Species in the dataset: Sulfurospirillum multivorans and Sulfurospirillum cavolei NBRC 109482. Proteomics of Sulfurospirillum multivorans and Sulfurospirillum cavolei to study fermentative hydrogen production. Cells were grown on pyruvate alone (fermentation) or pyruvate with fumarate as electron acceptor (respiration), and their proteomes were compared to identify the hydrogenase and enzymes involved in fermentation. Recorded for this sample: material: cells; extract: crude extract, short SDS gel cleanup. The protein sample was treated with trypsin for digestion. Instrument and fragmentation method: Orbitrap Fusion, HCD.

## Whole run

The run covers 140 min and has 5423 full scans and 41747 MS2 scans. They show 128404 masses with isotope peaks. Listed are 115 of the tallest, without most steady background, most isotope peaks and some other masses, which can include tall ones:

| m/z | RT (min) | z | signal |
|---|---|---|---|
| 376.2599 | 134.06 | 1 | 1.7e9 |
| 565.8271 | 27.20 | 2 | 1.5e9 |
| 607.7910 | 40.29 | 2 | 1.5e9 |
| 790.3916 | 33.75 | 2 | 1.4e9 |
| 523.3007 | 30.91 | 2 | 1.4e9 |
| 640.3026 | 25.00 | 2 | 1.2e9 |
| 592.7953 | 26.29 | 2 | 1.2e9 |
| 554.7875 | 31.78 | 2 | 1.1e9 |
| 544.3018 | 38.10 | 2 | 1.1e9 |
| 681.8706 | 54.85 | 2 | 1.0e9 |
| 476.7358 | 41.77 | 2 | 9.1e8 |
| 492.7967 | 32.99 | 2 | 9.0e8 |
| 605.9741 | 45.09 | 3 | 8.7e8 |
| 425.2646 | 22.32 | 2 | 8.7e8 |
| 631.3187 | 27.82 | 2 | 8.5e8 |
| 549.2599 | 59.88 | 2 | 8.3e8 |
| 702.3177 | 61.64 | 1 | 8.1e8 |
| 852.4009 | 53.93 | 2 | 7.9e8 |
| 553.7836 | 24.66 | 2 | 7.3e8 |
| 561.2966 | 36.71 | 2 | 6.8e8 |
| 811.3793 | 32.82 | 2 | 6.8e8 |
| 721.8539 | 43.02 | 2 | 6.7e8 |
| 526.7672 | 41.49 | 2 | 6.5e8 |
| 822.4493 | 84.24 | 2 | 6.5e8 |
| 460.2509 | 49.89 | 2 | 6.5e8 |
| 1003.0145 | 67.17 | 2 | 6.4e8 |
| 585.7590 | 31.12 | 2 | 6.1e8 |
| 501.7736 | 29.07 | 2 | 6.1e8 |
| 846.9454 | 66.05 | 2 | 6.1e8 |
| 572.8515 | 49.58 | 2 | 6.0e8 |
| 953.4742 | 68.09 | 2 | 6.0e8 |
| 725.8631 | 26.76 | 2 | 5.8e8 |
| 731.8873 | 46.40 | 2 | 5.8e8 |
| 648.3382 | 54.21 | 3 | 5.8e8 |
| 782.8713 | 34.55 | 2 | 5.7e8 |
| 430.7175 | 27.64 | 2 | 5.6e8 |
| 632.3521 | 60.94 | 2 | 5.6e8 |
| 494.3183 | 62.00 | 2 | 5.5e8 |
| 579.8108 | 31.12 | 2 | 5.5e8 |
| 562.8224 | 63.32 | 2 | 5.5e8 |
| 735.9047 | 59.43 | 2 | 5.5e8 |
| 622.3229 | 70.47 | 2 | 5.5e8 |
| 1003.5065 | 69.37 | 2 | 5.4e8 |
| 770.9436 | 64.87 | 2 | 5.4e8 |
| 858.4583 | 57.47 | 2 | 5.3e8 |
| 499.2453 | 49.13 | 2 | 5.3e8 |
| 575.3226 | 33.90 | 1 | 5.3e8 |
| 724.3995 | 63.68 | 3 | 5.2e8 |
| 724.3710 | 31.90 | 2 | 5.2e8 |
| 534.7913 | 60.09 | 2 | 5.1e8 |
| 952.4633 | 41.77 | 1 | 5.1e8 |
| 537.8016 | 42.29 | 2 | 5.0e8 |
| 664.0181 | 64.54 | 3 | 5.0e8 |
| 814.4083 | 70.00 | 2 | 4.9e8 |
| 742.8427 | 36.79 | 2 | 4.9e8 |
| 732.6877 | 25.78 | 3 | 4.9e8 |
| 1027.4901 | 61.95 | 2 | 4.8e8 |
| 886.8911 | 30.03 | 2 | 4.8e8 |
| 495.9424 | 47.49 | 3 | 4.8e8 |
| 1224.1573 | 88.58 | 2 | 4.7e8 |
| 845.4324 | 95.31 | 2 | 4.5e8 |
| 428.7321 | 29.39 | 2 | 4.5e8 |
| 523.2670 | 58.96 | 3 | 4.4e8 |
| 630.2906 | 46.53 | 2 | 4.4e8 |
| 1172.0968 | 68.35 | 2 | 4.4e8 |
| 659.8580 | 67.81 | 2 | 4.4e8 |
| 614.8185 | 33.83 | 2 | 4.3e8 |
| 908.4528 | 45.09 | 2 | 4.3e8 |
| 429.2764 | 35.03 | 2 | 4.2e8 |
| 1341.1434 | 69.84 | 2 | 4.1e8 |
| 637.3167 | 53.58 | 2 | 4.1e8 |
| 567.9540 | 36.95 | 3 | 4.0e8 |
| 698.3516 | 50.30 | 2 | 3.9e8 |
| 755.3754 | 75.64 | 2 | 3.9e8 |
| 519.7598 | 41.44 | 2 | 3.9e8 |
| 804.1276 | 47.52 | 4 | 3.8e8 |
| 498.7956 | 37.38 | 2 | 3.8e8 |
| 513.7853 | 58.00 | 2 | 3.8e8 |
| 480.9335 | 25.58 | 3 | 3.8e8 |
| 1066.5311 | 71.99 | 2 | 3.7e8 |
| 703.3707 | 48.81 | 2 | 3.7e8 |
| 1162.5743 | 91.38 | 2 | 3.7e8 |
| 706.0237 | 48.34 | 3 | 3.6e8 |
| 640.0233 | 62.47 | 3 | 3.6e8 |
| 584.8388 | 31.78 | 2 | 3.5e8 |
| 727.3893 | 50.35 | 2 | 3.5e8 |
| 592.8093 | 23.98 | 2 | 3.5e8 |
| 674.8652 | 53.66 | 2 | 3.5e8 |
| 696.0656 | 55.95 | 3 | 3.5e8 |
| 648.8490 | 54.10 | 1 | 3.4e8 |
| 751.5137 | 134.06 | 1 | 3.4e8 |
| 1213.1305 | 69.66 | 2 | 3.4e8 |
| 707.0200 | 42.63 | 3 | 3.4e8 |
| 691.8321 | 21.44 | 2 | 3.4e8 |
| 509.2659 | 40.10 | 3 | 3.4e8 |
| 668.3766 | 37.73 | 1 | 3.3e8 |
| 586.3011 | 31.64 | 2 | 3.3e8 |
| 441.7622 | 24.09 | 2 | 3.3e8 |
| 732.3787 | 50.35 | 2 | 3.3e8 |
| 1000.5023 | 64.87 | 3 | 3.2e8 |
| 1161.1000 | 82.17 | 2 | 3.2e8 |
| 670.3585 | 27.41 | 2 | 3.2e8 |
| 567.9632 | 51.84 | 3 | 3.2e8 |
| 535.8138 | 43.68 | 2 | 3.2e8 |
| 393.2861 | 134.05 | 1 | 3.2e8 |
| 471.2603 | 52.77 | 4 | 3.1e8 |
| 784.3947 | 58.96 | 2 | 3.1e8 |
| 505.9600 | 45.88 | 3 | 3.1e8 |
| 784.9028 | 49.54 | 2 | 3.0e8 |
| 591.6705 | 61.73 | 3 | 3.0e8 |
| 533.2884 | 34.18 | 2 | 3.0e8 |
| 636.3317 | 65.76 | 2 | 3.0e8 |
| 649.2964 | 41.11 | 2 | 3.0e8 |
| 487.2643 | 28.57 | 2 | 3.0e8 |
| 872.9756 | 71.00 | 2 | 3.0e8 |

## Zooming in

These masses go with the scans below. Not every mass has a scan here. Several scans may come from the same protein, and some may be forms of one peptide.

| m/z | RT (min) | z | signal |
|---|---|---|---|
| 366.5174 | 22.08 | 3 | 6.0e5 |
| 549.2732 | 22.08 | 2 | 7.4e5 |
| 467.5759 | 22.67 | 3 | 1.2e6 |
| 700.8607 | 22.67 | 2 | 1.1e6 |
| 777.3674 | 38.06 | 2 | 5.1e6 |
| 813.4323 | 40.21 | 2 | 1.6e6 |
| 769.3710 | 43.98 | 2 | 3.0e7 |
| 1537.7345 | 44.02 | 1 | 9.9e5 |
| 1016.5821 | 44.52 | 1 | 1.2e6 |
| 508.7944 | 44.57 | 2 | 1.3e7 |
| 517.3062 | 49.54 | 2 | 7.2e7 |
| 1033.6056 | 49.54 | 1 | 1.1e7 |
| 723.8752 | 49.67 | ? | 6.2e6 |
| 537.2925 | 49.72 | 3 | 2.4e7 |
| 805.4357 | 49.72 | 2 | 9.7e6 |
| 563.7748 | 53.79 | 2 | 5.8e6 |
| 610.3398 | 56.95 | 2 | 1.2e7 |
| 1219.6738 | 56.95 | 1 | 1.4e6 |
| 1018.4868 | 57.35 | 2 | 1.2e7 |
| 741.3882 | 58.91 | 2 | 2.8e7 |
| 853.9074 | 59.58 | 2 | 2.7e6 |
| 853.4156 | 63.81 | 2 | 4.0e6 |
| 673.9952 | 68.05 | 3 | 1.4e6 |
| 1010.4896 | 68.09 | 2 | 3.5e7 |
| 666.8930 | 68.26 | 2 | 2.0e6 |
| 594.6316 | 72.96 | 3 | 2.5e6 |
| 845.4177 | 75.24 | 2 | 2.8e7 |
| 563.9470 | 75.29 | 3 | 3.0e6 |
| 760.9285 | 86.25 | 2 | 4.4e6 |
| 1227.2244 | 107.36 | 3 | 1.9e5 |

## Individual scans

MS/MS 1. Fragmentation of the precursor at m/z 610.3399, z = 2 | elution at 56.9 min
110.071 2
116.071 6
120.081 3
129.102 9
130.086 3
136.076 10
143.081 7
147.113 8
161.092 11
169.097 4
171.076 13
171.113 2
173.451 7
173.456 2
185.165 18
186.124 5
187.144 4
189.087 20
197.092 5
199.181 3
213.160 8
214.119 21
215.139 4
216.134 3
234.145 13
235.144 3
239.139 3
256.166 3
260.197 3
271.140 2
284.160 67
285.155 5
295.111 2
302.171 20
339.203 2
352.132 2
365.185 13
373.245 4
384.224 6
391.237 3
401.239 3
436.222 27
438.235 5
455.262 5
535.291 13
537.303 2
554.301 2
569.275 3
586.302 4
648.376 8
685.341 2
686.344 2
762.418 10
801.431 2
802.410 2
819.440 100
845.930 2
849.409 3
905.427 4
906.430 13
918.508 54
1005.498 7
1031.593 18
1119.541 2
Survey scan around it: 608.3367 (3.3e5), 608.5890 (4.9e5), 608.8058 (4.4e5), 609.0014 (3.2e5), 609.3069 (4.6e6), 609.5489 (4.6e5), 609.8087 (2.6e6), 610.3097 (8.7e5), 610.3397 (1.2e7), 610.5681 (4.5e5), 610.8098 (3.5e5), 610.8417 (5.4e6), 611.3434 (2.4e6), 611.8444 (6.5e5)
Peak labels: 147.113: y1, 234.145: y2, 365.185: y3, 436.222: y4, 535.291: y5, 648.376: y6, 762.418: y7, 819.440: y8, 918.508: y9, 1031.593: y10, 189.087: b2, 302.171: b3, 401.239: b4, 129.102: y1-H2O, 130.086: y1-NH3, 216.134: y2-H2O, 801.431: y8-H2O, 802.410: y8-NH3, 171.076: b2-H2O, 284.160: b3-H2O, 161.092: a2, 373.245: a4, 171.113: int VA, 185.165: int LV-CO, 187.144: int TL-CO, 213.160: int LV, 215.139: int TL, 271.140: int VGN, 285.155: int GNL, 384.224: int LVGN
Possible peptides: {"STLVGNLVAMSK": "99%"}
Likely interfering peptide: VNVGYMYMLK, 2+, precursor 609.31. Ions: 214.119: b2, 260.197: y2, 391.237: y3, 554.301: y4, 685.341: y5, 905.427: y7

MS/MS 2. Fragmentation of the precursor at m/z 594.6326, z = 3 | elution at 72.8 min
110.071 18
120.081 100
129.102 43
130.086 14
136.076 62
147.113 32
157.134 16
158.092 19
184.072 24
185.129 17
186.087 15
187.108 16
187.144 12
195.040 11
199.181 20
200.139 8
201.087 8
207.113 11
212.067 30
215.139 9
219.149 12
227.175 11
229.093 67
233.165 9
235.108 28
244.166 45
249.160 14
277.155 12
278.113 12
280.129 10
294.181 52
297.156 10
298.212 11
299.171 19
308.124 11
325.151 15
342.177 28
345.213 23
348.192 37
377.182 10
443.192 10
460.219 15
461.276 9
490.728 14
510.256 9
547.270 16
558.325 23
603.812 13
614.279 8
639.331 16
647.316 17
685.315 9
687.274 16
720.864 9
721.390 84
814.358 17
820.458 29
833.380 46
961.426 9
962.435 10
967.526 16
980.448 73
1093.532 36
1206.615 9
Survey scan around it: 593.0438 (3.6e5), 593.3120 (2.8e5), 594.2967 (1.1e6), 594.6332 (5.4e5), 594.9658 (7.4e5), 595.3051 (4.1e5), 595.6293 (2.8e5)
Peak labels: 147.113: y1, 294.181: y2, 510.256: y4, 647.316: y5, 833.380: y7, 980.448: y8, 490.728: y8++, 1093.532: y9, 547.270: y9++, 1206.615: y10, 603.812: y10++, 639.331: y11++, 720.864: y12++, 229.093: b2, 342.177: b3, 129.102: y1-H2O, 130.086: y1-NH3, 277.155: y2-NH3, 962.435: y8-H2O, 212.067: b2-NH3, 325.151: b3-NH3, 157.134: int AL-CO, 185.129: int AL, 199.181: int LL-CO, 207.113: int YA-CO, 227.175: int LL, 235.108: int YA, 298.212: int ALL, 348.192: int LYA, 461.276: int LYAL, 110.071: immonium H, 120.081: immonium F, 136.076: immonium Y
Possible peptides: {"NNLYALLFGEHTDFK": "99%"}
Likely interfering peptide: NAIEEGAEFVYNVTPK, 3+, precursor 594.30. Ions: 186.087: b2, 244.166: y2, 299.171: b3, 345.213: y3, 558.325: y5, 614.279: b6, 685.315: b7, 721.390: y6, 814.358: b8, 820.458: y7, 961.426: b9, 967.526: y8

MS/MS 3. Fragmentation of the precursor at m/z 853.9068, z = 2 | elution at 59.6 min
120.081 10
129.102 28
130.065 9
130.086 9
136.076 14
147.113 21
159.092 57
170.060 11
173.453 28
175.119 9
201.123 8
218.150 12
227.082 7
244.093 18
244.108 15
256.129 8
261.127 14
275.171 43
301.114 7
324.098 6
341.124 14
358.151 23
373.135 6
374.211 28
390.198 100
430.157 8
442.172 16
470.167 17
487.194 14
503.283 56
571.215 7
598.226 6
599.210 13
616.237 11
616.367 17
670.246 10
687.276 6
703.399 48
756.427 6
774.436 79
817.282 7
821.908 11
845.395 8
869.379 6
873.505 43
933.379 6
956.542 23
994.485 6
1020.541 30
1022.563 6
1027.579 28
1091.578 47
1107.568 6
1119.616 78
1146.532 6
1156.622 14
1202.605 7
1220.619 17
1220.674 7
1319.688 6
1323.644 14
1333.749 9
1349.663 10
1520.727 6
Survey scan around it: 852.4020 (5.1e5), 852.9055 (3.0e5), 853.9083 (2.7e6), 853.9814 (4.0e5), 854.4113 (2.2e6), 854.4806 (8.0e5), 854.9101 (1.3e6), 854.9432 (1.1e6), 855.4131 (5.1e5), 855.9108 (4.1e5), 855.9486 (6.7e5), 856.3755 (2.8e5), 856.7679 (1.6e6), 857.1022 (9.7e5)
Peak labels: 147.113: y1, 218.150: y2, 275.171: y3, 390.198: y4, 503.283: y5, 616.367: y6, 703.399: y7, 774.436: y8, 873.505: y9, 1020.541: y10, 1091.578: y11, 1220.619: y12, 1349.663: y13, 1520.727: y15, 244.108: b2, 358.151: b3, 487.194: b4, 616.237: b5, 687.276: b6, 933.379: b8, 129.102: y1-H2O, 130.086: y1-NH3, 201.123: y2-NH3, 756.427: y8-H2O, 956.542: y10-CH4SO, 1027.579: y11-CH4SO, 1156.622: y12-CH4SO, 1202.605: y12-H2O, 341.124: b3-NH3, 470.167: b4-NH3, 598.226: b5-H2O, 599.210: b5-NH3, 670.246: b6-NH3, 817.282: b7-NH3, 869.379: b8-CH4SO, 821.908: p-CH4SO++, 845.395: p-NH3++, 244.093: int NE, 301.114: int GNE, 373.135: int NEE, 430.157: int GNEE, 159.092: immonium W
Possible peptides: {"WGNEEAM[+15.9949]VASILN[+0.9840]GAK": "99%"}

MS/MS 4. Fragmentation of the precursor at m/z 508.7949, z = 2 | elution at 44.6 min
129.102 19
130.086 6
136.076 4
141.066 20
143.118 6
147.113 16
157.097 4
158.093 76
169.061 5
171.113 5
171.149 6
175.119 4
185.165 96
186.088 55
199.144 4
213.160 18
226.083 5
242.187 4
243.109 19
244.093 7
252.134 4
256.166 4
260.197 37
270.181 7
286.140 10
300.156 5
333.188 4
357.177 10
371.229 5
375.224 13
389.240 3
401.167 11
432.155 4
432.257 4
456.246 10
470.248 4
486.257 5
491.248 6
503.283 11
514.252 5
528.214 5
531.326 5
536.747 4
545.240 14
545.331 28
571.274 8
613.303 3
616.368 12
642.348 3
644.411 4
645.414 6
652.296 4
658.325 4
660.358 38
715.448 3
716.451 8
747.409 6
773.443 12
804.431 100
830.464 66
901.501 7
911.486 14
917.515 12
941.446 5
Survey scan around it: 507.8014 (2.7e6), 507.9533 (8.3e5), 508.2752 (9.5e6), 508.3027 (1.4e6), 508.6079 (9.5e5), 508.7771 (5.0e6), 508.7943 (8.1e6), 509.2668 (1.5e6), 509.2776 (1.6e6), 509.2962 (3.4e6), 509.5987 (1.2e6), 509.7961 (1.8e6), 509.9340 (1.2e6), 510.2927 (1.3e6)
Peak labels: 147.113: y1, 260.197: y2, 389.240: y3, 503.283: y4, 616.368: y5, 747.409: y6, 804.431: y7, 917.515: y8, 213.160: b2, 270.181: b3, 129.102: y1-H2O, 130.086: y1-NH3, 371.229: y3-H2O, 486.257: y4-NH3, 185.165: a2, 242.187: a3, 357.177: int INE
Possible peptides: {"VIGMINEIK": "99%"}
Likely interfering peptide: NAGLDGLDLK, 2+, precursor 508.28. Ions: 186.088: b2, 243.109: b3, 375.224: y3, 545.331: y5, 660.358: y6, 773.443: y7, 830.464: y8, 901.501: y9

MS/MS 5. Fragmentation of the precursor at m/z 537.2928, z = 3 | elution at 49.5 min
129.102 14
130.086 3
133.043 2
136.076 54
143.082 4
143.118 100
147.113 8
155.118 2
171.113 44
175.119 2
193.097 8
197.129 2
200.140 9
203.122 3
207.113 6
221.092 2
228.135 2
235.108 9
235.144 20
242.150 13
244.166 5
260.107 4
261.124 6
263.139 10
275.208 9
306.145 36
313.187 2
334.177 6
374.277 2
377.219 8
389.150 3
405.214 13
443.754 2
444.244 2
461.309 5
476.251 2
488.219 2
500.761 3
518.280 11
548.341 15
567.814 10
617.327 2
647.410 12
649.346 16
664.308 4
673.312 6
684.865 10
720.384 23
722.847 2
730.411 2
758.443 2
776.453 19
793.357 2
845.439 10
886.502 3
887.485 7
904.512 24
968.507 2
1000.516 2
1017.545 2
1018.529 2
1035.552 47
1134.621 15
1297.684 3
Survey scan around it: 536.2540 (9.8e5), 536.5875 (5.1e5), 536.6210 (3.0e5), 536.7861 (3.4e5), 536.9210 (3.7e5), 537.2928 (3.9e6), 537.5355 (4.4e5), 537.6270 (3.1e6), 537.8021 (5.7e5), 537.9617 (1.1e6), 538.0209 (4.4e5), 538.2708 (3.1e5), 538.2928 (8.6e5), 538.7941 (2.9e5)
Peak labels: 147.113: y1, 275.208: y2, 374.277: y3, 461.309: y4, 548.341: y5, 647.410: y6, 776.453: y7, 904.512: y8, 1035.552: y9, 518.280: y9++, 1134.621: y10, 567.814: y10++, 1297.684: y11, 649.346: y11++, 684.865: y12++, 720.384: y13++, 171.113: b2, 242.150: b3, 313.187: b4, 476.251: b5, 129.102: y1-H2O, 130.086: y1-NH3, 758.443: y7-H2O, 886.502: y8-H2O, 887.485: y8-NH3, 443.754: y8-H2O++, 444.244: y8-NH3++, 1017.545: y9-H2O, 1018.529: y9-NH3, 143.118: a2, 143.082: int AA, 207.113: int AY-CO, 235.108: int AY, 235.144: int YV-CO, 260.107: int MQ, 263.139: int YV, 306.145: int AAY, 334.177: int AYV, 389.150: int MQE, 405.214: int VAAY, 488.219: int VMQE, 136.076: immonium Y
Possible peptides: {"AVAAYVMQEVSSVKK": "99%"}

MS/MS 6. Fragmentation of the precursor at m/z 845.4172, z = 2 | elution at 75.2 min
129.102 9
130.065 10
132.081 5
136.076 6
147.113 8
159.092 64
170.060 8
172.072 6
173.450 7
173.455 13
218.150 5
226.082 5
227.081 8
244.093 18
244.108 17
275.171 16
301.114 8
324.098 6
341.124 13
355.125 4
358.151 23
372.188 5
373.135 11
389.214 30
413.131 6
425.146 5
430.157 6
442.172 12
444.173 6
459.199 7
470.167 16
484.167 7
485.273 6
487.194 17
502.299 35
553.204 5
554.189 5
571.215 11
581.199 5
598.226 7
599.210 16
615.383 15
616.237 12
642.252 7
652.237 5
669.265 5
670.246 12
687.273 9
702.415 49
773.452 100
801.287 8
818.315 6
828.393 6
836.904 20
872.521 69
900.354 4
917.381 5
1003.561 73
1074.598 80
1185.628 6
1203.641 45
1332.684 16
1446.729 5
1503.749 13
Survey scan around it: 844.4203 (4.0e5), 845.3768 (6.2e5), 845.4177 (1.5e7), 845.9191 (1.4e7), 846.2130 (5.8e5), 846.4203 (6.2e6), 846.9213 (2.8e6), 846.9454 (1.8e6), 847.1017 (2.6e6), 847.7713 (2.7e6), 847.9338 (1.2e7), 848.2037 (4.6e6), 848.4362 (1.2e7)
Against scan 3, this peptide measures about 16.98 Da lighter. Shared peaks include that scan's b2, b3, b4, b5, b6, y1, y2 and y3. Shifted by that mass: that scan's y10 to 1003.561, y11 to 1074.598, y12 to 1203.641, y13 to 1332.684, y15 to 1503.749.
Peak labels: 147.113: y1, 218.150: y2, 275.171: y3, 389.214: y4, 502.299: y5, 615.383: y6, 702.415: y7, 773.452: y8, 872.521: y9, 1003.561: y10, 1074.598: y11, 1203.641: y12, 1332.684: y13, 1446.729: y14, 1503.749: y15, 244.108: b2, 358.151: b3, 487.194: b4, 616.237: b5, 687.273: b6, 818.315: b7, 917.381: b8, 129.102: y1-H2O, 372.188: y4-NH3, 485.273: y5-NH3, 1185.628: y12-H2O, 341.124: b3-NH3, 470.167: b4-NH3, 598.226: b5-H2O, 599.210: b5-NH3, 669.265: b6-H2O, 670.246: b6-NH3, 801.287: b7-NH3, 900.354: b8-NH3, 459.199: a4, 836.904: p-NH3++, 172.072: int GN, 226.082: int NE-H2O, 244.093: int NE, 301.114: int GNE, 355.125: int NEE-H2O, 373.135: int NEE, 430.157: int GNEE, 444.173: int NEEA, 159.092: immonium W
Possible peptides: {"WGNEEAMVASILNGAK": "99%"}

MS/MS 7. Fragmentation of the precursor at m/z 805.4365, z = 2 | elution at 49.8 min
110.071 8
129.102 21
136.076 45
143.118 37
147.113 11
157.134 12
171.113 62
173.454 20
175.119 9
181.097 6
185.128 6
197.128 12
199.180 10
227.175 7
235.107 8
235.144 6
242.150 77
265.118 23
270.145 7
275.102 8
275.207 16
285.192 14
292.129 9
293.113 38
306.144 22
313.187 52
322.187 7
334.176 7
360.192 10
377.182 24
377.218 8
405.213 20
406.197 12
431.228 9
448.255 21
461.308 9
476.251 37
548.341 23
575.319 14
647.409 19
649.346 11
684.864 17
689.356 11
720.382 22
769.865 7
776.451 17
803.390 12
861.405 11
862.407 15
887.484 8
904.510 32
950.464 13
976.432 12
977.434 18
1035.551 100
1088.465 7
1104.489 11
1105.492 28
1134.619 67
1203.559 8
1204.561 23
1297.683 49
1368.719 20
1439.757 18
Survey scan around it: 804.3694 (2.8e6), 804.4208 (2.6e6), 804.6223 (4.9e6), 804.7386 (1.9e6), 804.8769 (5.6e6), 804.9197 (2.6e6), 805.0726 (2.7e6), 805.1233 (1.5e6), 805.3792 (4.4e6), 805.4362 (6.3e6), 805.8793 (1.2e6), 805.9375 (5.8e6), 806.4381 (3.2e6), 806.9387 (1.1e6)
The same neutral mass as scan 5, at another charge and at about the same time. Shared peaks include scan 5's y7, y8, y9, y10, y11, y11++, y12++ and y13++.
Peak labels: 147.113: y1, 275.207: y2, 461.308: y4, 548.341: y5, 647.409: y6, 776.451: y7, 904.510: y8, 1035.551: y9, 1134.619: y10, 1297.683: y11, 649.346: y11++, 1368.719: y12, 684.864: y12++, 1439.757: y13, 720.382: y13++, 171.113: b2, 242.150: b3, 313.187: b4, 476.251: b5, 575.319: b6, 129.102: y1-H2O, 887.484: y8-NH3, 143.118: a2, 285.192: a4, 448.255: a5, 235.107: int AY, 306.144: int AAY, 334.176: int AYV, 405.213: int VAAY, 136.076: immonium Y
Possible peptides: {"AVAAYVMQEVSSVKK": "99%"}

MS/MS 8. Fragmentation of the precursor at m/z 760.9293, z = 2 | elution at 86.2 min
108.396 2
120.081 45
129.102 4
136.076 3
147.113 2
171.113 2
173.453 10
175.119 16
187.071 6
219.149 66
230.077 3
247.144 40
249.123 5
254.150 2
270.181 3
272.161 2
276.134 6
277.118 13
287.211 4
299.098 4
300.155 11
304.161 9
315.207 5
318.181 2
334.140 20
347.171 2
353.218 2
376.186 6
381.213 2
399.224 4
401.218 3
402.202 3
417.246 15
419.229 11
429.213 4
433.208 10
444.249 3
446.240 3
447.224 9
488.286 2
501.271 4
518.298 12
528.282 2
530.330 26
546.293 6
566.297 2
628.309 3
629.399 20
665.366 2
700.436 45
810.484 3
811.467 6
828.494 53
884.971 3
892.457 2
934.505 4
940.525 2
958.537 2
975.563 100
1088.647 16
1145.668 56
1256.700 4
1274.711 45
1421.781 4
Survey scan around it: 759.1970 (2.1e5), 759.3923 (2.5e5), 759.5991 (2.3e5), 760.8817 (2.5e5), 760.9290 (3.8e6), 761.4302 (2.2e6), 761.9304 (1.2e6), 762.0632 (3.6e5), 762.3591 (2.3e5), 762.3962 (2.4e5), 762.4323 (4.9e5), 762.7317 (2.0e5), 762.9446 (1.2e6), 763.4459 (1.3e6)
Peak labels: 175.119: y1, 304.161: y2, 417.246: y3, 530.330: y4, 629.399: y5, 700.436: y6, 828.494: y7, 975.563: y8, 488.286: y8++, 1088.647: y9, 1145.668: y10, 1274.711: y11, 1421.781: y12, 247.144: b2, 376.186: b3, 433.208: b4, 546.293: b5, 892.457: b8, 810.484: y7-H2O, 811.467: y7-NH3, 958.537: y8-NH3, 1256.700: y11-H2O, 528.282: b5-H2O, 219.149: a2, 518.298: a5, 171.113: int GL, 187.071: int EG, 249.123: int FE-CO, 276.134: int FQ, 277.118: int FE, 300.155: int EGL, 318.181: int GLF, 334.140: int FEG, 347.171: int FQA, 446.240: int GLFQ, 447.224: int FEGL, 120.081: immonium F
Possible peptides: {"VFEGLFQAVLLER": "99%"}

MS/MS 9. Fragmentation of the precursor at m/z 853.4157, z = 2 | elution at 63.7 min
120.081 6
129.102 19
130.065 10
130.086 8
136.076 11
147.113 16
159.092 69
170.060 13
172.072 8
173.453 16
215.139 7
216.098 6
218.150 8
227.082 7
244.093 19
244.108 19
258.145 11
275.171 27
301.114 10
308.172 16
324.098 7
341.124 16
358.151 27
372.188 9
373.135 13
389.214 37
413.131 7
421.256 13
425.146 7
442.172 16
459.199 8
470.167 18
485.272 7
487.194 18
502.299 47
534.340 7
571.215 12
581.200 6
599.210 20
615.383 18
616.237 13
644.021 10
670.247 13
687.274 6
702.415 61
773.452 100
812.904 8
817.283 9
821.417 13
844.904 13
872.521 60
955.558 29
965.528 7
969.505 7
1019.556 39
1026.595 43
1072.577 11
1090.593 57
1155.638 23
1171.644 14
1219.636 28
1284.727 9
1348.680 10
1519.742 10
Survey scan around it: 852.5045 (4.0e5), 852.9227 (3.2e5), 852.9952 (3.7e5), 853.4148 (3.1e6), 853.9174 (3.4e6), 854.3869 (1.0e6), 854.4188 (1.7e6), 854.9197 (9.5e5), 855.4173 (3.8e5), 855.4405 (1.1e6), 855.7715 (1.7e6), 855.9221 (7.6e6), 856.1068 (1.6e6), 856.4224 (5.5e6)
Relative to scan 3, this peptide measures about 0.98 Da lighter. The peaks in common include scan 3's b2, b3, b4, b5, b6, y1, y2 and y3. Moved by the same mass: scan 3's y4 to 389.214, y5 to 502.299, y6 to 615.383, y7 to 702.415, y8 to 773.452.
Peak labels: 147.113: y1, 218.150: y2, 275.171: y3, 389.214: y4, 502.299: y5, 615.383: y6, 702.415: y7, 773.452: y8, 872.521: y9, 1019.556: y10, 1090.593: y11, 1219.636: y12, 1348.680: y13, 1519.742: y15, 244.108: b2, 358.151: b3, 487.194: b4, 616.237: b5, 687.274: b6, 129.102: y1-H2O, 130.086: y1-NH3, 258.145: y3-NH3, 372.188: y4-NH3, 485.272: y5-NH3, 955.558: y10-CH4SO, 1026.595: y11-CH4SO, 1072.577: y11-H2O, 1155.638: y12-CH4SO, 341.124: b3-NH3, 470.167: b4-NH3, 599.210: b5-NH3, 670.247: b6-NH3, 817.283: b7-NH3, 459.199: a4, 821.417: p-CH4SO++, 844.904: p-NH3++, 172.072: int GN, 216.098: int NE-CO, 244.093: int NE, 301.114: int GNE, 373.135: int NEE, 159.092: immonium W
Possible peptides: {"WGNEEAM[+15.9949]VASILNGAK": "99%"}

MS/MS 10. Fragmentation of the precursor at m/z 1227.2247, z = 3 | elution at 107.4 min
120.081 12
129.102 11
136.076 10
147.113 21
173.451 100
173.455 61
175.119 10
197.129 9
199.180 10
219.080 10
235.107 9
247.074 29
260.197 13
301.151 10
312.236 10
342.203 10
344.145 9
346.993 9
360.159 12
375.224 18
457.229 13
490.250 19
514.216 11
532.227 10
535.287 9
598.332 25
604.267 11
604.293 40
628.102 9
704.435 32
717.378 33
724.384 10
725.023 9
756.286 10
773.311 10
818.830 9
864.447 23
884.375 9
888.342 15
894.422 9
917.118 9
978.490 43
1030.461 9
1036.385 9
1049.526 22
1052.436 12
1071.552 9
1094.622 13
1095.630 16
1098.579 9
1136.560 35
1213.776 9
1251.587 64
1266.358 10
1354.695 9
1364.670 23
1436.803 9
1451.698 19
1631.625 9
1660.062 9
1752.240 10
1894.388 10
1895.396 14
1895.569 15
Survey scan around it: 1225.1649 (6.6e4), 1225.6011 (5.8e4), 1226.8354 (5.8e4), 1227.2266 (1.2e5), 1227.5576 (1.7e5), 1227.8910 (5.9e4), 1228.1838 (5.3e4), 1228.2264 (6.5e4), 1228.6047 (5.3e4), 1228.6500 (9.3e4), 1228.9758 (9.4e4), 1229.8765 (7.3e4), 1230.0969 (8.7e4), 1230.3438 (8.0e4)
Peak labels: 147.113: y1, 260.197: y2, 375.224: y3, 490.250: y4, 604.293: y5, 717.378: y6, 864.447: y7, 978.490: y8, 1049.526: y9, 1136.560: y10, 1251.587: y11, 1364.670: y12, 1451.698: y13, 129.102: y1-H2O, 342.203: int LLD, 344.145: int DDL, 457.229: int LLDD, 120.081: immonium F
Possible peptides: {"DM[+15.9949]IDNTTNFEDDLELLDDTSLDSANFLNDDLK isolated at M+2": "80%", "DM[+15.9949]IDN[+0.9840]TTNFEDDLELLDDTSLDSANFLNDDLK isolated at M+1": "5%", "DM[+15.9949]IDNTTN[+0.9840]FEDDLELLDDTSLDSANFLNDDLK isolated at M+1": "5%"}
Either deamidation, or the instrument picked a heavier isotope.

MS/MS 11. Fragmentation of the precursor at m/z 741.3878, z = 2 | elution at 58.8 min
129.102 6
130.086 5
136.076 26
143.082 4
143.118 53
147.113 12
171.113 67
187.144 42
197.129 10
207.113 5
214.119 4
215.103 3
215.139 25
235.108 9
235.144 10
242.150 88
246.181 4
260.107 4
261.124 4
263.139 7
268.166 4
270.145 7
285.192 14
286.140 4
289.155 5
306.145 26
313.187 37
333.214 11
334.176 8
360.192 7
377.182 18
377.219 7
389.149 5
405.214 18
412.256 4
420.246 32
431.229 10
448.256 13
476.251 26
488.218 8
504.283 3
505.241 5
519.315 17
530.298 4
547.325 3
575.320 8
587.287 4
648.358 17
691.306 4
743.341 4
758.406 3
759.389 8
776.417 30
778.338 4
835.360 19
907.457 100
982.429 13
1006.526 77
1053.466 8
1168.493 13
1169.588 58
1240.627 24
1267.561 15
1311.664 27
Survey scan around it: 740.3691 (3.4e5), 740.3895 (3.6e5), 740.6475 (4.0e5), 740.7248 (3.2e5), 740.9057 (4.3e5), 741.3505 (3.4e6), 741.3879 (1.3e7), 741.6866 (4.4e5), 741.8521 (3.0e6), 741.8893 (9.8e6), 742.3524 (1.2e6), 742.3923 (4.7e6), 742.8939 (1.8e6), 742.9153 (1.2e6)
Against scan 5, this peptide measures about 128.10 Da lighter. Recurring here: that scan's b2, b3, b4, b5 and y1. Moved by the same mass: that scan's y3 to 246.181 (y2 here), y4 to 333.214 (y3 here), y5 to 420.246 (y4 here), y6 to 519.315 (y5 here), y7 to 648.358 (y6 here).
Peak labels: 147.113: y1, 246.181: y2, 333.214: y3, 420.246: y4, 519.315: y5, 648.358: y6, 776.417: y7, 907.457: y8, 1006.526: y9, 1169.588: y10, 1240.627: y11, 1311.664: y12, 171.113: b2, 242.150: b3, 313.187: b4, 476.251: b5, 575.320: b6, 129.102: y1-H2O, 130.086: y1-NH3, 758.406: y7-H2O, 759.389: y7-NH3, 143.118: a2, 285.192: a4, 448.256: a5, 547.325: a6, 143.082: int AA, 207.113: int AY-CO, 235.108: int AY, 235.144: int YV-CO, 260.107: int MQ, 263.139: int YV, 306.145: int AAY, 334.176: int AYV, 389.149: int MQE, 405.214: int VAAY, 488.218: int VMQE, 136.076: immonium Y
Possible peptides: {"AVAAYVMQEVSSVK": "99%"}

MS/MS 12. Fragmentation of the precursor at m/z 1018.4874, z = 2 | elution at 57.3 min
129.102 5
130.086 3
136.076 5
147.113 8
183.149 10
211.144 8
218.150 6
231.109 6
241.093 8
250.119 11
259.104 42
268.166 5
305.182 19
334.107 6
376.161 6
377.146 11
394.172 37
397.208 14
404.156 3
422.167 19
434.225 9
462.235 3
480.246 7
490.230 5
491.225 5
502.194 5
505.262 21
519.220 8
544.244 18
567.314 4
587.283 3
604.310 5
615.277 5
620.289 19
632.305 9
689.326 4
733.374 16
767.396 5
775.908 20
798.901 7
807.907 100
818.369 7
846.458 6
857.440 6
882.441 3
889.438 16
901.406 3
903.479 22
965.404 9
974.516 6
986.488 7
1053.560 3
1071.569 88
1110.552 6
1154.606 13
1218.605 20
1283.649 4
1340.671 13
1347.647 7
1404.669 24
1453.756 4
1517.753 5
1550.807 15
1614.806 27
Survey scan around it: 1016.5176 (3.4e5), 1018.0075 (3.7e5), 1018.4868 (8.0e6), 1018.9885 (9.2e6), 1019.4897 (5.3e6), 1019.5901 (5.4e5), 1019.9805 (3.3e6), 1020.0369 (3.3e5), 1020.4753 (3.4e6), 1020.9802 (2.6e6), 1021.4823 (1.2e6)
Peak labels: 147.113: y1, 218.150: y2, 305.182: y3, 434.225: y4, 505.262: y5, 620.289: y6, 733.374: y7, 846.458: y8, 903.479: y9, 974.516: y10, 1071.569: y11, 1218.605: y12, 1347.647: y13, 1404.669: y14, 1517.753: y15, 1614.806: y16, 807.907: y16++, 889.438: y17++, 259.104: b3, 422.167: b4, 519.220: b5, 632.305: b6, 689.326: b7, 818.369: b8, 965.404: b9, 129.102: y1-H2O, 130.086: y1-NH3, 1053.560: y11-H2O, 1154.606: y12-CH4SO, 1283.649: y13-CH4SO, 1340.671: y14-CH4SO, 1453.756: y15-CH4SO, 1550.807: y16-CH4SO, 775.908: y16-CH4SO++, 798.901: y16-H2O++, 857.440: y17-CH4SO++, 241.093: b3-H2O, 404.156: b4-H2O, 502.194: b5-NH3, 615.277: b6-NH3, 901.406: b9-CH4SO, 231.109: a3, 394.172: a4, 491.225: a5, 604.310: a6, 986.488: p-CH4SO++, 183.149: int PL-CO, 211.144: int PL, 268.166: int PLG, 334.107: int GEM[+15.9949], 397.208: int PLGE, 544.244: int PLGEM[+15.9949], 567.314: int PAGLLD, 136.076: immonium Y
Possible peptides: {"GSNYPLGEM[+15.9949]PAGLLDAESAK": "99%"}

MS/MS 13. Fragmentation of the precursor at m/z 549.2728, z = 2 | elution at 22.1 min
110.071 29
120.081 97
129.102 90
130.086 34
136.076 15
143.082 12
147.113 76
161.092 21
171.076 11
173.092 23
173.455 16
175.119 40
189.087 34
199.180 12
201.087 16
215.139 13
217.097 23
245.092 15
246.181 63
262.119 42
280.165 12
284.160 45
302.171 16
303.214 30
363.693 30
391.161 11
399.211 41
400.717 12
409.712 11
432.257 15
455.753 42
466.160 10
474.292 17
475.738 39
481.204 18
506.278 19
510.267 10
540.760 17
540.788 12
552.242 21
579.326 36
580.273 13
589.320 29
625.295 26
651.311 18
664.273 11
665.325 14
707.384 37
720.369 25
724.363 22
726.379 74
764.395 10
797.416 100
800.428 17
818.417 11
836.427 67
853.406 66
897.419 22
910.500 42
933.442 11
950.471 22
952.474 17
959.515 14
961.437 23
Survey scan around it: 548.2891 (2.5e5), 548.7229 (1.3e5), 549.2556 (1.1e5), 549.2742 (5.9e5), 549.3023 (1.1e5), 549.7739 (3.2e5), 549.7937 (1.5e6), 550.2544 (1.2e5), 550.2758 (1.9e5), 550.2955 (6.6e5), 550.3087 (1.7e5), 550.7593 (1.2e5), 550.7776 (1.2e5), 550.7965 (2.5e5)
Peak labels: 175.119: y1, 303.214: y2, 432.257: y3, 579.326: y4, 707.384: y5, 836.427: y6, 950.471: y7, 475.738: y7++, 262.119: b2, 391.161: b3, 818.417: y6-H2O, 409.712: y6-H2O++, 933.442: y7-NH3, 245.092: b2-NH3, 540.760: p-NH3++, 120.081: immonium F
Possible peptides: {"FNEQFEKR": "99%"}

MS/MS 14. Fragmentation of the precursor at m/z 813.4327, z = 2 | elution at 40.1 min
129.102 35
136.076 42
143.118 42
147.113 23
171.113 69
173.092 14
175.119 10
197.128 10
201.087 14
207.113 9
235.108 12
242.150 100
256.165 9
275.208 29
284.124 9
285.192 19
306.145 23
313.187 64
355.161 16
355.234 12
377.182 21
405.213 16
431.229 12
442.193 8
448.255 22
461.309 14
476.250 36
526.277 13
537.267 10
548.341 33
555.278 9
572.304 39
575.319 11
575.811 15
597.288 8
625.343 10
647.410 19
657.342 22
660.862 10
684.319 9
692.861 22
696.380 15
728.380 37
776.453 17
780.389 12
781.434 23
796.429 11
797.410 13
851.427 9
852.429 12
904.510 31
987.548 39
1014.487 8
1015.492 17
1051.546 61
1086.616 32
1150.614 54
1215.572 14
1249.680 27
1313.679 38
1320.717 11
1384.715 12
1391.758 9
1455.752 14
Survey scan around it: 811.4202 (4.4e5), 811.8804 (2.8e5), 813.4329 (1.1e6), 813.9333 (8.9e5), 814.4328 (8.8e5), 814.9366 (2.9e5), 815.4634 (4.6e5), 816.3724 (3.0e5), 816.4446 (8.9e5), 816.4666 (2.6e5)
Compared with scan 7, the neutral mass is about 15.99 Da heavier. Recurring here: that scan's b6, y1, y2, y4, y5, y6, y7 and y8. Shifted by that mass, divided by the ion's charge: that scan's y9 to 1051.546, y10 to 1150.614, y11 to 1313.679, y11++ to 657.342, y12 to 1384.715.
Peak labels: 147.113: y1, 275.208: y2, 461.309: y4, 548.341: y5, 647.410: y6, 776.453: y7, 904.510: y8, 1051.546: y9, 526.277: y9++, 1150.614: y10, 575.811: y10++, 1313.679: y11, 657.342: y11++, 1384.715: y12, 692.861: y12++, 1455.752: y13, 728.380: y13++, 171.113: b2, 242.150: b3, 313.187: b4, 476.250: b5, 575.319: b6, 129.102: y1-H2O, 987.548: y9-CH4SO, 1086.616: y10-CH4SO, 1249.680: y11-CH4SO, 625.343: y11-CH4SO++, 1320.717: y12-CH4SO, 660.862: y12-CH4SO++, 1391.758: y13-CH4SO, 696.380: y13-CH4SO++, 143.118: a2, 285.192: a4, 448.255: a5, 781.434: p-CH4SO++, 207.113: int AY-CO, 235.108: int AY, 306.145: int AAY, 405.213: int VAAY, 136.076: immonium Y
Possible peptides: {"AVAAYVM[+15.9949]QEVSSVKK": "99%"}

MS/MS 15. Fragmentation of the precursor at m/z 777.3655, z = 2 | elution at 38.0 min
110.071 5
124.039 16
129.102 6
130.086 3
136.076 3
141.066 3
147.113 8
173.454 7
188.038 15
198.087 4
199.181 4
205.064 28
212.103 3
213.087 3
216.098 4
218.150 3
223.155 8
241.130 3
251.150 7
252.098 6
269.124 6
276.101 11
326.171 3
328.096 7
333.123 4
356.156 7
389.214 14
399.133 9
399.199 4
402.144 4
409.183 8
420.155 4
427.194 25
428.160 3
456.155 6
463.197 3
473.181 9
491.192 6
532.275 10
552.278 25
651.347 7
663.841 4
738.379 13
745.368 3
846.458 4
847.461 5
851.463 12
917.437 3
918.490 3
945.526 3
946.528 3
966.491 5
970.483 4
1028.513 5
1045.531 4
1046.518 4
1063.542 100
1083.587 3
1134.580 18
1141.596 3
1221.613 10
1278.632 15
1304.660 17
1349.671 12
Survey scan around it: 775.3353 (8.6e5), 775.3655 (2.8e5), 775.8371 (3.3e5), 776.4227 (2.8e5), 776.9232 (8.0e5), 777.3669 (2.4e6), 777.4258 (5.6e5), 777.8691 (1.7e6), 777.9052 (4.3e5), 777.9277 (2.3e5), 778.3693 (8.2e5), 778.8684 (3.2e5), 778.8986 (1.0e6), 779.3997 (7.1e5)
Peak labels: 147.113: y1, 218.150: y2, 389.214: y4, 552.278: y5, 651.347: y6, 738.379: y7, 851.463: y8, 966.491: y9, 1063.542: y10, 532.275: y10++, 1134.580: y11, 1221.613: y12, 1278.632: y13, 1349.671: y14, 205.064: b2, 276.101: b3, 333.123: b4, 420.155: b5, 491.192: b6, 129.102: y1-H2O, 130.086: y1-NH3, 1045.531: y10-H2O, 1046.518: y10-NH3, 141.066: b2-CH4SO, 212.103: b3-CH4SO, 269.124: b4-CH4SO, 356.156: b5-CH4SO, 402.144: b5-H2O, 427.194: b6-CH4SO, 473.181: b6-H2O, 463.197: a6, 745.368: p-CH4SO++, 198.087: int AGS-H2O, 213.087: int PD, 216.098: int AGS, 326.171: int PDL, 136.076: immonium Y
Possible peptides: {"GM[+15.9949]AGSAPDLSVYGNAK": "99%"}

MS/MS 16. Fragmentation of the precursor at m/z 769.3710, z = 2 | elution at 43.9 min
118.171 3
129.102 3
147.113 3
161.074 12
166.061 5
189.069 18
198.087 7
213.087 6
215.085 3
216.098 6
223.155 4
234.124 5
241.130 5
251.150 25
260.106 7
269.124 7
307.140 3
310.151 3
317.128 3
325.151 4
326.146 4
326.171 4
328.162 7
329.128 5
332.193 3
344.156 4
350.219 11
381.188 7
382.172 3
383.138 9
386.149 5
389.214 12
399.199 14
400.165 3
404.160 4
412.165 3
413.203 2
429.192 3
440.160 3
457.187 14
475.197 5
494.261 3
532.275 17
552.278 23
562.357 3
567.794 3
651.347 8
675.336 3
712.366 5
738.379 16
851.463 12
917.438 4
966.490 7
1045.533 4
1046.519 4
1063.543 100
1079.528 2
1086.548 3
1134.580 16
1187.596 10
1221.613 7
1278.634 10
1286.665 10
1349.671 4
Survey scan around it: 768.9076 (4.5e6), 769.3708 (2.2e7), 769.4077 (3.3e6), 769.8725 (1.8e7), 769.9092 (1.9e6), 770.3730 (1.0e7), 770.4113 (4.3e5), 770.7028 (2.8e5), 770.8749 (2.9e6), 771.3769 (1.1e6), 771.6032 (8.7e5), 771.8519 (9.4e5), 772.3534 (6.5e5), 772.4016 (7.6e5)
Relative to scan 15, the neutral mass is about 15.99 Da lighter. Recurring here: that scan's y8, y9, y10, y10++, y11, y12, y13 and y14. Moved by the same mass: that scan's b2 to 189.069, b3 to 260.106, b4 to 317.128, b5 to 404.160, b6 to 475.197.
Peak labels: 147.113: y1, 332.193: y3, 389.214: y4, 552.278: y5, 651.347: y6, 738.379: y7, 851.463: y8, 966.490: y9, 1063.543: y10, 532.275: y10++, 1134.580: y11, 567.794: y11++, 1221.613: y12, 1278.634: y13, 1349.671: y14, 675.336: y14++, 189.069: b2, 260.106: b3, 317.128: b4, 404.160: b5, 475.197: b6, 129.102: y1-H2O, 1045.533: y10-H2O, 1046.519: y10-NH3, 386.149: b5-H2O, 457.187: b6-H2O, 161.074: a2, 198.087: int AGS-H2O, 213.087: int PD, 216.098: int AGS, 326.171: int PDL, 413.203: int PDLS
Possible peptides: {"GMAGSAPDLSVYGNAK": "99%"}
Likely interfering peptide: LHVTFDFDKSTVK, 2+, precursor 768.91. Ions: 251.150: b2, 350.219: b3, 562.357: y5, 1086.548: y9, 1187.596: y10, 1286.665: y11

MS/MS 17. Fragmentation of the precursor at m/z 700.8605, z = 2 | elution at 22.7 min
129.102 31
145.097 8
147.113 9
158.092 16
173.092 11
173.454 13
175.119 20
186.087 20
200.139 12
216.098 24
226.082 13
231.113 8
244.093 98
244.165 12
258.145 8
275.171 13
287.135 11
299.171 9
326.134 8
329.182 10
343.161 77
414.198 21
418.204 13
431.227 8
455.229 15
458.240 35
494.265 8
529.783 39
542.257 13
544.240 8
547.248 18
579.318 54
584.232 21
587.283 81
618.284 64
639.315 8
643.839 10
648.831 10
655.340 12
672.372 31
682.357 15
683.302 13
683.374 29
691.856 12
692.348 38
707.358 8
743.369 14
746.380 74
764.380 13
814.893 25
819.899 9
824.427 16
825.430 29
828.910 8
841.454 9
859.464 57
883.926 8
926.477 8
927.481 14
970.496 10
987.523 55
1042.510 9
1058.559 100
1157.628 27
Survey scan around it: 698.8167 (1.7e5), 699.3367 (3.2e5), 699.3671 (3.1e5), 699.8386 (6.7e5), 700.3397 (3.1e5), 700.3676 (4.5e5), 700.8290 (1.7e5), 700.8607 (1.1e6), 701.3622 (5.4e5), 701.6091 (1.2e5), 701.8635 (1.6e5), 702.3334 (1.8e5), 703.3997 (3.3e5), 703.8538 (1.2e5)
Peak labels: 175.119: y1, 418.204: y3, 547.248: y4, 618.284: y5, 746.380: y6, 859.464: y7, 987.523: y8, 494.265: y8++, 1058.559: y9, 529.783: y9++, 1157.628: y10, 579.318: y10++, 643.839: y11++, 244.093: b2, 343.161: b3, 414.198: b4, 542.257: b5, 655.340: b6, 158.092: y1-NH3, 287.135: y2-NH3, 841.454: y7-H2O, 970.496: y8-NH3, 226.082: b2-H2O, 326.134: b3-NH3, 216.098: a2, 691.856: p-H2O++, 692.348: p-NH3++, 200.139: int KA, 299.171: int VAQ, 329.182: int KAE
Possible peptides: {"NEVAQLKAENER": "99%"}

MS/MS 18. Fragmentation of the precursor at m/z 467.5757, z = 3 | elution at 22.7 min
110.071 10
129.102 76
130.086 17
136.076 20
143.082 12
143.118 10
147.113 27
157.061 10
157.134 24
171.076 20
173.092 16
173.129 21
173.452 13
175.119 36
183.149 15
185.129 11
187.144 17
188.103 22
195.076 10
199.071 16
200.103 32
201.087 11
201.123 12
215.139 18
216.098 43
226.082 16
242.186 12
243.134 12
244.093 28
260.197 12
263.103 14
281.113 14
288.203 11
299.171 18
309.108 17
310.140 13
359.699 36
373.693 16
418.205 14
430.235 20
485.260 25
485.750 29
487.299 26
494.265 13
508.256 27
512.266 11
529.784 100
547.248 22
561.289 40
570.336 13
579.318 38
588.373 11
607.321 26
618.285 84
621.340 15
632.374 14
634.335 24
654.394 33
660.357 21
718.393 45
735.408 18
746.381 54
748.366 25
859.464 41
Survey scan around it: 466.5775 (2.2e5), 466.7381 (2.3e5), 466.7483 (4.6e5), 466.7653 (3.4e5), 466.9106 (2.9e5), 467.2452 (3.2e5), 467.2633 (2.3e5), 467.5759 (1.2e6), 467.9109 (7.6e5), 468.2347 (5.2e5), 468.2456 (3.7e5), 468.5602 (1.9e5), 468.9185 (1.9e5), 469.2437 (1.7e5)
Same neutral mass as scan 17, in a different charge state and at about the same time. The peaks in common include scan 17's y3, y4, y5, y6, y7, y8++, y9++ and y10++.
Peak labels: 175.119: y1, 418.205: y3, 547.248: y4, 618.285: y5, 746.381: y6, 373.693: y6++, 859.464: y7, 430.235: y7++, 494.265: y8++, 529.784: y9++, 579.318: y10++, 244.093: b2, 485.260: y8-H2O++, 485.750: y8-NH3++, 226.082: b2-H2O, 216.098: a2, 299.171: int VAQ
Possible peptides: {"NEVAQLKAENER": "99%"}

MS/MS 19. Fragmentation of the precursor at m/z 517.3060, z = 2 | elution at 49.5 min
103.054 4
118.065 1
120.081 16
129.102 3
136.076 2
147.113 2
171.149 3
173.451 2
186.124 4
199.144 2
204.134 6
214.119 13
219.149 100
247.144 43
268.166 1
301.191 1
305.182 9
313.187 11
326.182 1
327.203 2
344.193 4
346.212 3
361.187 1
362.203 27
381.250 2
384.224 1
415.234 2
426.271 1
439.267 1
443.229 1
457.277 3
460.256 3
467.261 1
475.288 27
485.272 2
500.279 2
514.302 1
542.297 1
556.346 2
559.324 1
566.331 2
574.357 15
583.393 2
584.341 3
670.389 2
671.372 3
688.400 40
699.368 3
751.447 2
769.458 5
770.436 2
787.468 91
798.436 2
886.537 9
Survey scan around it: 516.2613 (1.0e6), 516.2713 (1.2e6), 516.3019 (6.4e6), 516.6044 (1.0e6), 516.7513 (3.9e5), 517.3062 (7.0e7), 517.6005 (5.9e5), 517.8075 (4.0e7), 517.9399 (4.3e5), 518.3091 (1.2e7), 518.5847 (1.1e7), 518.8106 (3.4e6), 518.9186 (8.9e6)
Peak labels: 147.113: y1, 204.134: y2, 305.182: y3, 362.203: y4, 475.288: y5, 574.357: y6, 688.400: y7, 787.468: y8, 886.537: y9, 247.144: b2, 346.212: b3, 460.256: b4, 559.324: b5, 129.102: y1-H2O, 186.124: y2-H2O, 344.193: y4-H2O, 457.277: y5-H2O, 556.346: y6-H2O, 670.389: y7-H2O, 671.372: y7-NH3, 769.458: y8-H2O, 770.436: y8-NH3, 443.229: b4-NH3, 542.297: b5-NH3, 219.149: a2, 171.149: int VV-CO, 199.144: int VV, 214.119: int VN, 313.187: int VVN, 327.203: int NVL, 384.224: int NVLG, 426.271: int VNVL, 120.081: immonium F
Possible peptides: {"FVVNVLGTGK": "99%"}

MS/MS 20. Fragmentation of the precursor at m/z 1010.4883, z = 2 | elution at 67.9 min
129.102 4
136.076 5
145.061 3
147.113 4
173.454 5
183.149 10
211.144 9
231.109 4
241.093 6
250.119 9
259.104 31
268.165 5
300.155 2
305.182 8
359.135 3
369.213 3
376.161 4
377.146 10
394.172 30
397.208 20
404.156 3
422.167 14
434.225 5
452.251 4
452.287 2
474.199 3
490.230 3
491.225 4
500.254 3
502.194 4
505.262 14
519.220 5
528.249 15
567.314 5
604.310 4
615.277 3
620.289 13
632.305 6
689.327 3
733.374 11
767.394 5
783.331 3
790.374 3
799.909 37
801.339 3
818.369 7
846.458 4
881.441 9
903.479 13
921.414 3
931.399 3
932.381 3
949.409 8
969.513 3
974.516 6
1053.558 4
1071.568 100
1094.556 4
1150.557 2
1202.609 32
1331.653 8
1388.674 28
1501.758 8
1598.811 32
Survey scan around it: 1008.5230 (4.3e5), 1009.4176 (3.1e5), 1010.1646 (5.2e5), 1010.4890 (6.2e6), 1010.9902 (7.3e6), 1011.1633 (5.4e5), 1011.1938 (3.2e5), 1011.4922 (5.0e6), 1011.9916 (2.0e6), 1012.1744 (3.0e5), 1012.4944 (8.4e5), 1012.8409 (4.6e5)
Relative to scan 12, this peptide measures about 16.00 Da lighter. Shared peaks include scan 12's y4, y5, y6, y7, y8, y9, y10 and y11. Moved by the same mass: that scan's b9 to 949.409, y12 to 1202.609, y13 to 1331.653, y14 to 1388.674, y15 to 1501.758.
Peak labels: 147.113: y1, 305.182: y3, 434.225: y4, 505.262: y5, 620.289: y6, 733.374: y7, 846.458: y8, 903.479: y9, 974.516: y10, 1071.568: y11, 1202.609: y12, 1331.653: y13, 1388.674: y14, 1501.758: y15, 1598.811: y16, 799.909: y16++, 881.441: y17++, 145.061: b2, 259.104: b3, 422.167: b4, 519.220: b5, 632.305: b6, 689.327: b7, 818.369: b8, 949.409: b9, 129.102: y1-H2O, 1053.558: y11-H2O, 241.093: b3-H2O, 404.156: b4-H2O, 502.194: b5-NH3, 615.277: b6-NH3, 801.339: b8-NH3, 931.399: b9-H2O, 932.381: b9-NH3, 231.109: a3, 394.172: a4, 491.225: a5, 604.310: a6, 790.374: a8, 921.414: a9, 183.149: int PL-CO, 211.144: int PL, 268.165: int PLG, 300.155: int LGE, 397.208: int PLGE, 452.287: int PAGLL, 528.249: int PLGEM, 567.314: int PAGLLD, 136.076: immonium Y
Possible peptides: {"GSNYPLGEMPAGLLDAESAK": "99%"}

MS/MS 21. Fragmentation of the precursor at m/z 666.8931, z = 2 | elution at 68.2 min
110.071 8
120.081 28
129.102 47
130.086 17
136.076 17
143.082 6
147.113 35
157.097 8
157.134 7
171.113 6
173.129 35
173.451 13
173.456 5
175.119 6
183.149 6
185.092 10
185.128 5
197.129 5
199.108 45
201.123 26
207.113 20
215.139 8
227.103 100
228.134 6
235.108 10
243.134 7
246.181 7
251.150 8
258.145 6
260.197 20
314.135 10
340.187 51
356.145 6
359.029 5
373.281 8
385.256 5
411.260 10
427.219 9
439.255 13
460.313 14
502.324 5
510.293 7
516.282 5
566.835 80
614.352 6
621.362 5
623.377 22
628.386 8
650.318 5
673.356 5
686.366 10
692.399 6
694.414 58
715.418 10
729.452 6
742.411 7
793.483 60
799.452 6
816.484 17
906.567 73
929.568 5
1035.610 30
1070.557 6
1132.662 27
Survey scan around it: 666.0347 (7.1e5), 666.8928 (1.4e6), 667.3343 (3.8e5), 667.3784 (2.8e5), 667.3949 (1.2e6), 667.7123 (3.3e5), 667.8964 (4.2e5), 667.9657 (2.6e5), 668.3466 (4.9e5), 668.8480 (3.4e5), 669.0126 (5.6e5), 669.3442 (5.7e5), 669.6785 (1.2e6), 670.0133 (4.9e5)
Peak labels: 147.113: y1, 260.197: y2, 373.281: y3, 460.313: y4, 623.377: y5, 694.414: y6, 793.483: y7, 906.567: y8, 1035.610: y9, 1132.662: y10, 566.835: y10++, 201.123: b2, 427.219: b4, 129.102: y1-H2O, 130.086: y1-NH3, 621.362: b6-H2O, 692.399: b7-H2O, 173.129: a2, 157.097: int SP-CO, 171.113: int VA, 185.092: int SP, 199.108: int PE-CO, 207.113: int AY-CO, 215.139: int EL-CO, 227.103: int PE, 235.108: int AY, 243.134: int EL, 314.135: int SPE, 340.187: int PEL, 439.255: int PELV, 510.293: int PELVA, 673.356: int PELVAY, 136.076: immonium Y
Possible peptides: {"LSPELVAYSIIK": "99%"}

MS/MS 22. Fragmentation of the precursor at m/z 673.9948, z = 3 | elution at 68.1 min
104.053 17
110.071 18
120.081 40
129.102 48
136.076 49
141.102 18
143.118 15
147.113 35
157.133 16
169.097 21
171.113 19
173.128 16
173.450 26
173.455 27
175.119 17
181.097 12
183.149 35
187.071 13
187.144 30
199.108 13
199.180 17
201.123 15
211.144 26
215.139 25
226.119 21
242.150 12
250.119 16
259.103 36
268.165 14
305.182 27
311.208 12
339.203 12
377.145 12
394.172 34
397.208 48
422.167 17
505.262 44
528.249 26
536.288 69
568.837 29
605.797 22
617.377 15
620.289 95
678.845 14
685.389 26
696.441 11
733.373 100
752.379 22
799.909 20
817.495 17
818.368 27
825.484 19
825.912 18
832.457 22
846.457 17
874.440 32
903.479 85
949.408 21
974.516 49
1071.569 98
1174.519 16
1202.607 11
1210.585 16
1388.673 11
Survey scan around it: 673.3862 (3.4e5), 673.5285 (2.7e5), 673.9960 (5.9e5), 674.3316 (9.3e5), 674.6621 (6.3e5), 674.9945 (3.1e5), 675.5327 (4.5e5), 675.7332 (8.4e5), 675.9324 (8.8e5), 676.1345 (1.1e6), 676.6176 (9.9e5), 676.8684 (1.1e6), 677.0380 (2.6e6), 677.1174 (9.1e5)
The same neutral mass as scan 20, in a different charge state and at about the same time. Shared peaks include scan 20's y7, y8, y9, y10, y11, y12, y14 and y16++.
Peak labels: 147.113: y1, 305.182: y3, 505.262: y5, 620.289: y6, 733.373: y7, 846.457: y8, 903.479: y9, 974.516: y10, 1071.569: y11, 536.288: y11++, 1202.607: y12, 1388.673: y14, 799.909: y16++, 259.103: b3, 422.167: b4, 818.368: b8, 949.408: b9, 1174.519: b12, 129.102: y1-H2O, 201.123: y2-NH3, 394.172: a4, 141.102: int PA-CO, 143.118: int LG-CO, 169.097: int PA, 171.113: int LG, 183.149: int PL-CO, 187.071: int GE, 211.144: int PL, 226.119: int PAG, 242.150: int AGL, 268.165: int PLG, 339.203: int PAGL, 397.208: int PLGE, 528.249: int PLGEM, 104.053: immonium M, 136.076: immonium Y
Possible peptides: {"GSNYPLGEMPAGLLDAESAK": "99%"}

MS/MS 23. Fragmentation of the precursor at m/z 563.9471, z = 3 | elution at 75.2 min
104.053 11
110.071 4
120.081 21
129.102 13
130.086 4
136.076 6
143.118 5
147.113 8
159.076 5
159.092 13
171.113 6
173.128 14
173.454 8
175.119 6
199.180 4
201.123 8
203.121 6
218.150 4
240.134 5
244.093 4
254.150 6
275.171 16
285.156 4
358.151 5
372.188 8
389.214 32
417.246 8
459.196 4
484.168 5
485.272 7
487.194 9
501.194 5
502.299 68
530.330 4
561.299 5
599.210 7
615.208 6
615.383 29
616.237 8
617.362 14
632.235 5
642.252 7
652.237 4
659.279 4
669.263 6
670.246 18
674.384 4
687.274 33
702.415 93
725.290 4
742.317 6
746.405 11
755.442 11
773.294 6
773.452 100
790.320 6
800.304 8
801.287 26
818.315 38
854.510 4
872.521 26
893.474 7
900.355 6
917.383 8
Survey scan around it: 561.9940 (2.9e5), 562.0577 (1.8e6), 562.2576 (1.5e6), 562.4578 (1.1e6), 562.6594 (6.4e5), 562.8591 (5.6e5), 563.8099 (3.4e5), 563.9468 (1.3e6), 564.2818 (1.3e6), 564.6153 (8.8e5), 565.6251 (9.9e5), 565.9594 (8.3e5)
Same neutral mass as scan 6, at another charge and at about the same time. Shared peaks include that scan's y2, y3, y4, y5, y6, y7, y8 and y9.
Peak labels: 147.113: y1, 218.150: y2, 275.171: y3, 389.214: y4, 502.299: y5, 615.383: y6, 702.415: y7, 773.452: y8, 872.521: y9, 358.151: b3, 487.194: b4, 616.237: b5, 687.274: b6, 818.315: b7, 917.383: b8, 129.102: y1-H2O, 130.086: y1-NH3, 201.123: y2-NH3, 372.188: y4-NH3, 485.272: y5-NH3, 755.442: y8-H2O, 854.510: y9-H2O, 599.210: b5-NH3, 669.263: b6-H2O, 670.246: b6-NH3, 800.304: b7-H2O, 801.287: b7-NH3, 900.355: b8-NH3, 459.196: a4, 659.279: a6, 790.320: a7, 143.118: int VA-CO, 159.076: int AS, 171.113: int VA, 244.093: int NE, 285.156: int LNG, 104.053: immonium M, 159.092: immonium W
Possible peptides: {"WGNEEAMVASILNGAK": "99%"}

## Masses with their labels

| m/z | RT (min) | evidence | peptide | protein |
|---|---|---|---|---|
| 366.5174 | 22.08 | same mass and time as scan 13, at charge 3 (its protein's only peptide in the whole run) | FNEQFEKR | diguanylate cyclase (A0AA86AQ03) (rests on one peptide) |
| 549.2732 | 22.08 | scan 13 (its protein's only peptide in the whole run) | FNEQFEKR | diguanylate cyclase (A0AA86AQ03) (rests on one peptide) |
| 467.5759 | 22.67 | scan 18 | NEVAQLKAENER | Methyl-accepting chemotaxis sensory transducer (A0AA86APJ2) |
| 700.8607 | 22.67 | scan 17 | NEVAQLKAENER | Methyl-accepting chemotaxis sensory transducer (A0AA86APJ2) |
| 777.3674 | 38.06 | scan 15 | GM[+15.9949]AGSAPDLSVYGNAK | ccoP |
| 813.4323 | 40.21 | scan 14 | AVAAYVM[+15.9949]QEVSSVKK | ccoP |
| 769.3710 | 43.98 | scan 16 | GMAGSAPDLSVYGNAK | ccoP |
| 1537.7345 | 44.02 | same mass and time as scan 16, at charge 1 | GMAGSAPDLSVYGNAK | ccoP |
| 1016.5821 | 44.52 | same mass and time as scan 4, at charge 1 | VIGMINEIK | Thioesterase (A0AA86E2X2) |
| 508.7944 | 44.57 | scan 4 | VIGMINEIK | Thioesterase (A0AA86E2X2) |
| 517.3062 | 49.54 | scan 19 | FVVNVLGTGK | ccoP |
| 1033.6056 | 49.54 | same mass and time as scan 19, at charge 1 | FVVNVLGTGK | ccoP |
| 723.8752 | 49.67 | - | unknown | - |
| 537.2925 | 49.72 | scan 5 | AVAAYVMQEVSSVKK | ccoP |
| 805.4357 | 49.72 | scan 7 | AVAAYVMQEVSSVKK | ccoP |
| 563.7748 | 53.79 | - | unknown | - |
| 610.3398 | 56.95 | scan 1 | STLVGNLVAMSK | Thioesterase (A0AA86E2X2) |
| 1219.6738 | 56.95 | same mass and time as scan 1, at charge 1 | STLVGNLVAMSK | Thioesterase (A0AA86E2X2) |
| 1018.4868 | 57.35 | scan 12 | GSNYPLGEM[+15.9949]PAGLLDAESAK | ccoP |
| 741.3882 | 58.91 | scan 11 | AVAAYVMQEVSSVK | ccoP |
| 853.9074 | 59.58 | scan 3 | WGNEEAM[+15.9949]VASILN[+0.9840]GAK | ccoP |
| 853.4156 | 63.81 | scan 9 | WGNEEAM[+15.9949]VASILNGAK | ccoP |
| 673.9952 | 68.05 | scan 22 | GSNYPLGEMPAGLLDAESAK | ccoP |
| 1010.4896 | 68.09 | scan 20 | GSNYPLGEMPAGLLDAESAK | ccoP |
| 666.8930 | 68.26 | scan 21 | LSPELVAYSIIK | Methyl-accepting chemotaxis sensory transducer (A0AA86APJ2) |
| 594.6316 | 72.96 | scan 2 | NNLYALLFGEHTDFK | Methyl-accepting chemotaxis sensory transducer (A0AA86APJ2) |
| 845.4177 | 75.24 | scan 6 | WGNEEAMVASILNGAK | ccoP |
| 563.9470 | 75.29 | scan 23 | WGNEEAMVASILNGAK | ccoP |
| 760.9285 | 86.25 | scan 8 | VFEGLFQAVLLER | Thioesterase (A0AA86E2X2) |
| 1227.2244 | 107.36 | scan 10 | DM[+15.9949]IDNTTNFEDDLELLDDTSLDSANFLNDDLK isolated at M+2 (uncertain) | Thioesterase (A0AA86E2X2) |

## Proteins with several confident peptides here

- Scans 1, 4, 8 and 10: 4 peptides of Thioesterase (SMUL_1927, A0AA86E2X2). These scans cover residues 11-42, 49-60 and 140-161 of its 181 residues.
- Scans 2, 17, 18 and 21: 3 peptides of Methyl-accepting chemotaxis sensory transducer (SMUL_2806, A0AA86APJ2). These scans cover residues 16-27, 91-102 and 321-335 of its 440 residues.
- Scans 3, 5, 6, 7, 9, 11, 12, 14, 15, 16, 19, 20, 22 and 23: 6 peptides of Cytochrome c oxidase subunit III (ccoP, A0AA86DZ22). These scans cover residues 148-198 and 225-250 of its 282 residues.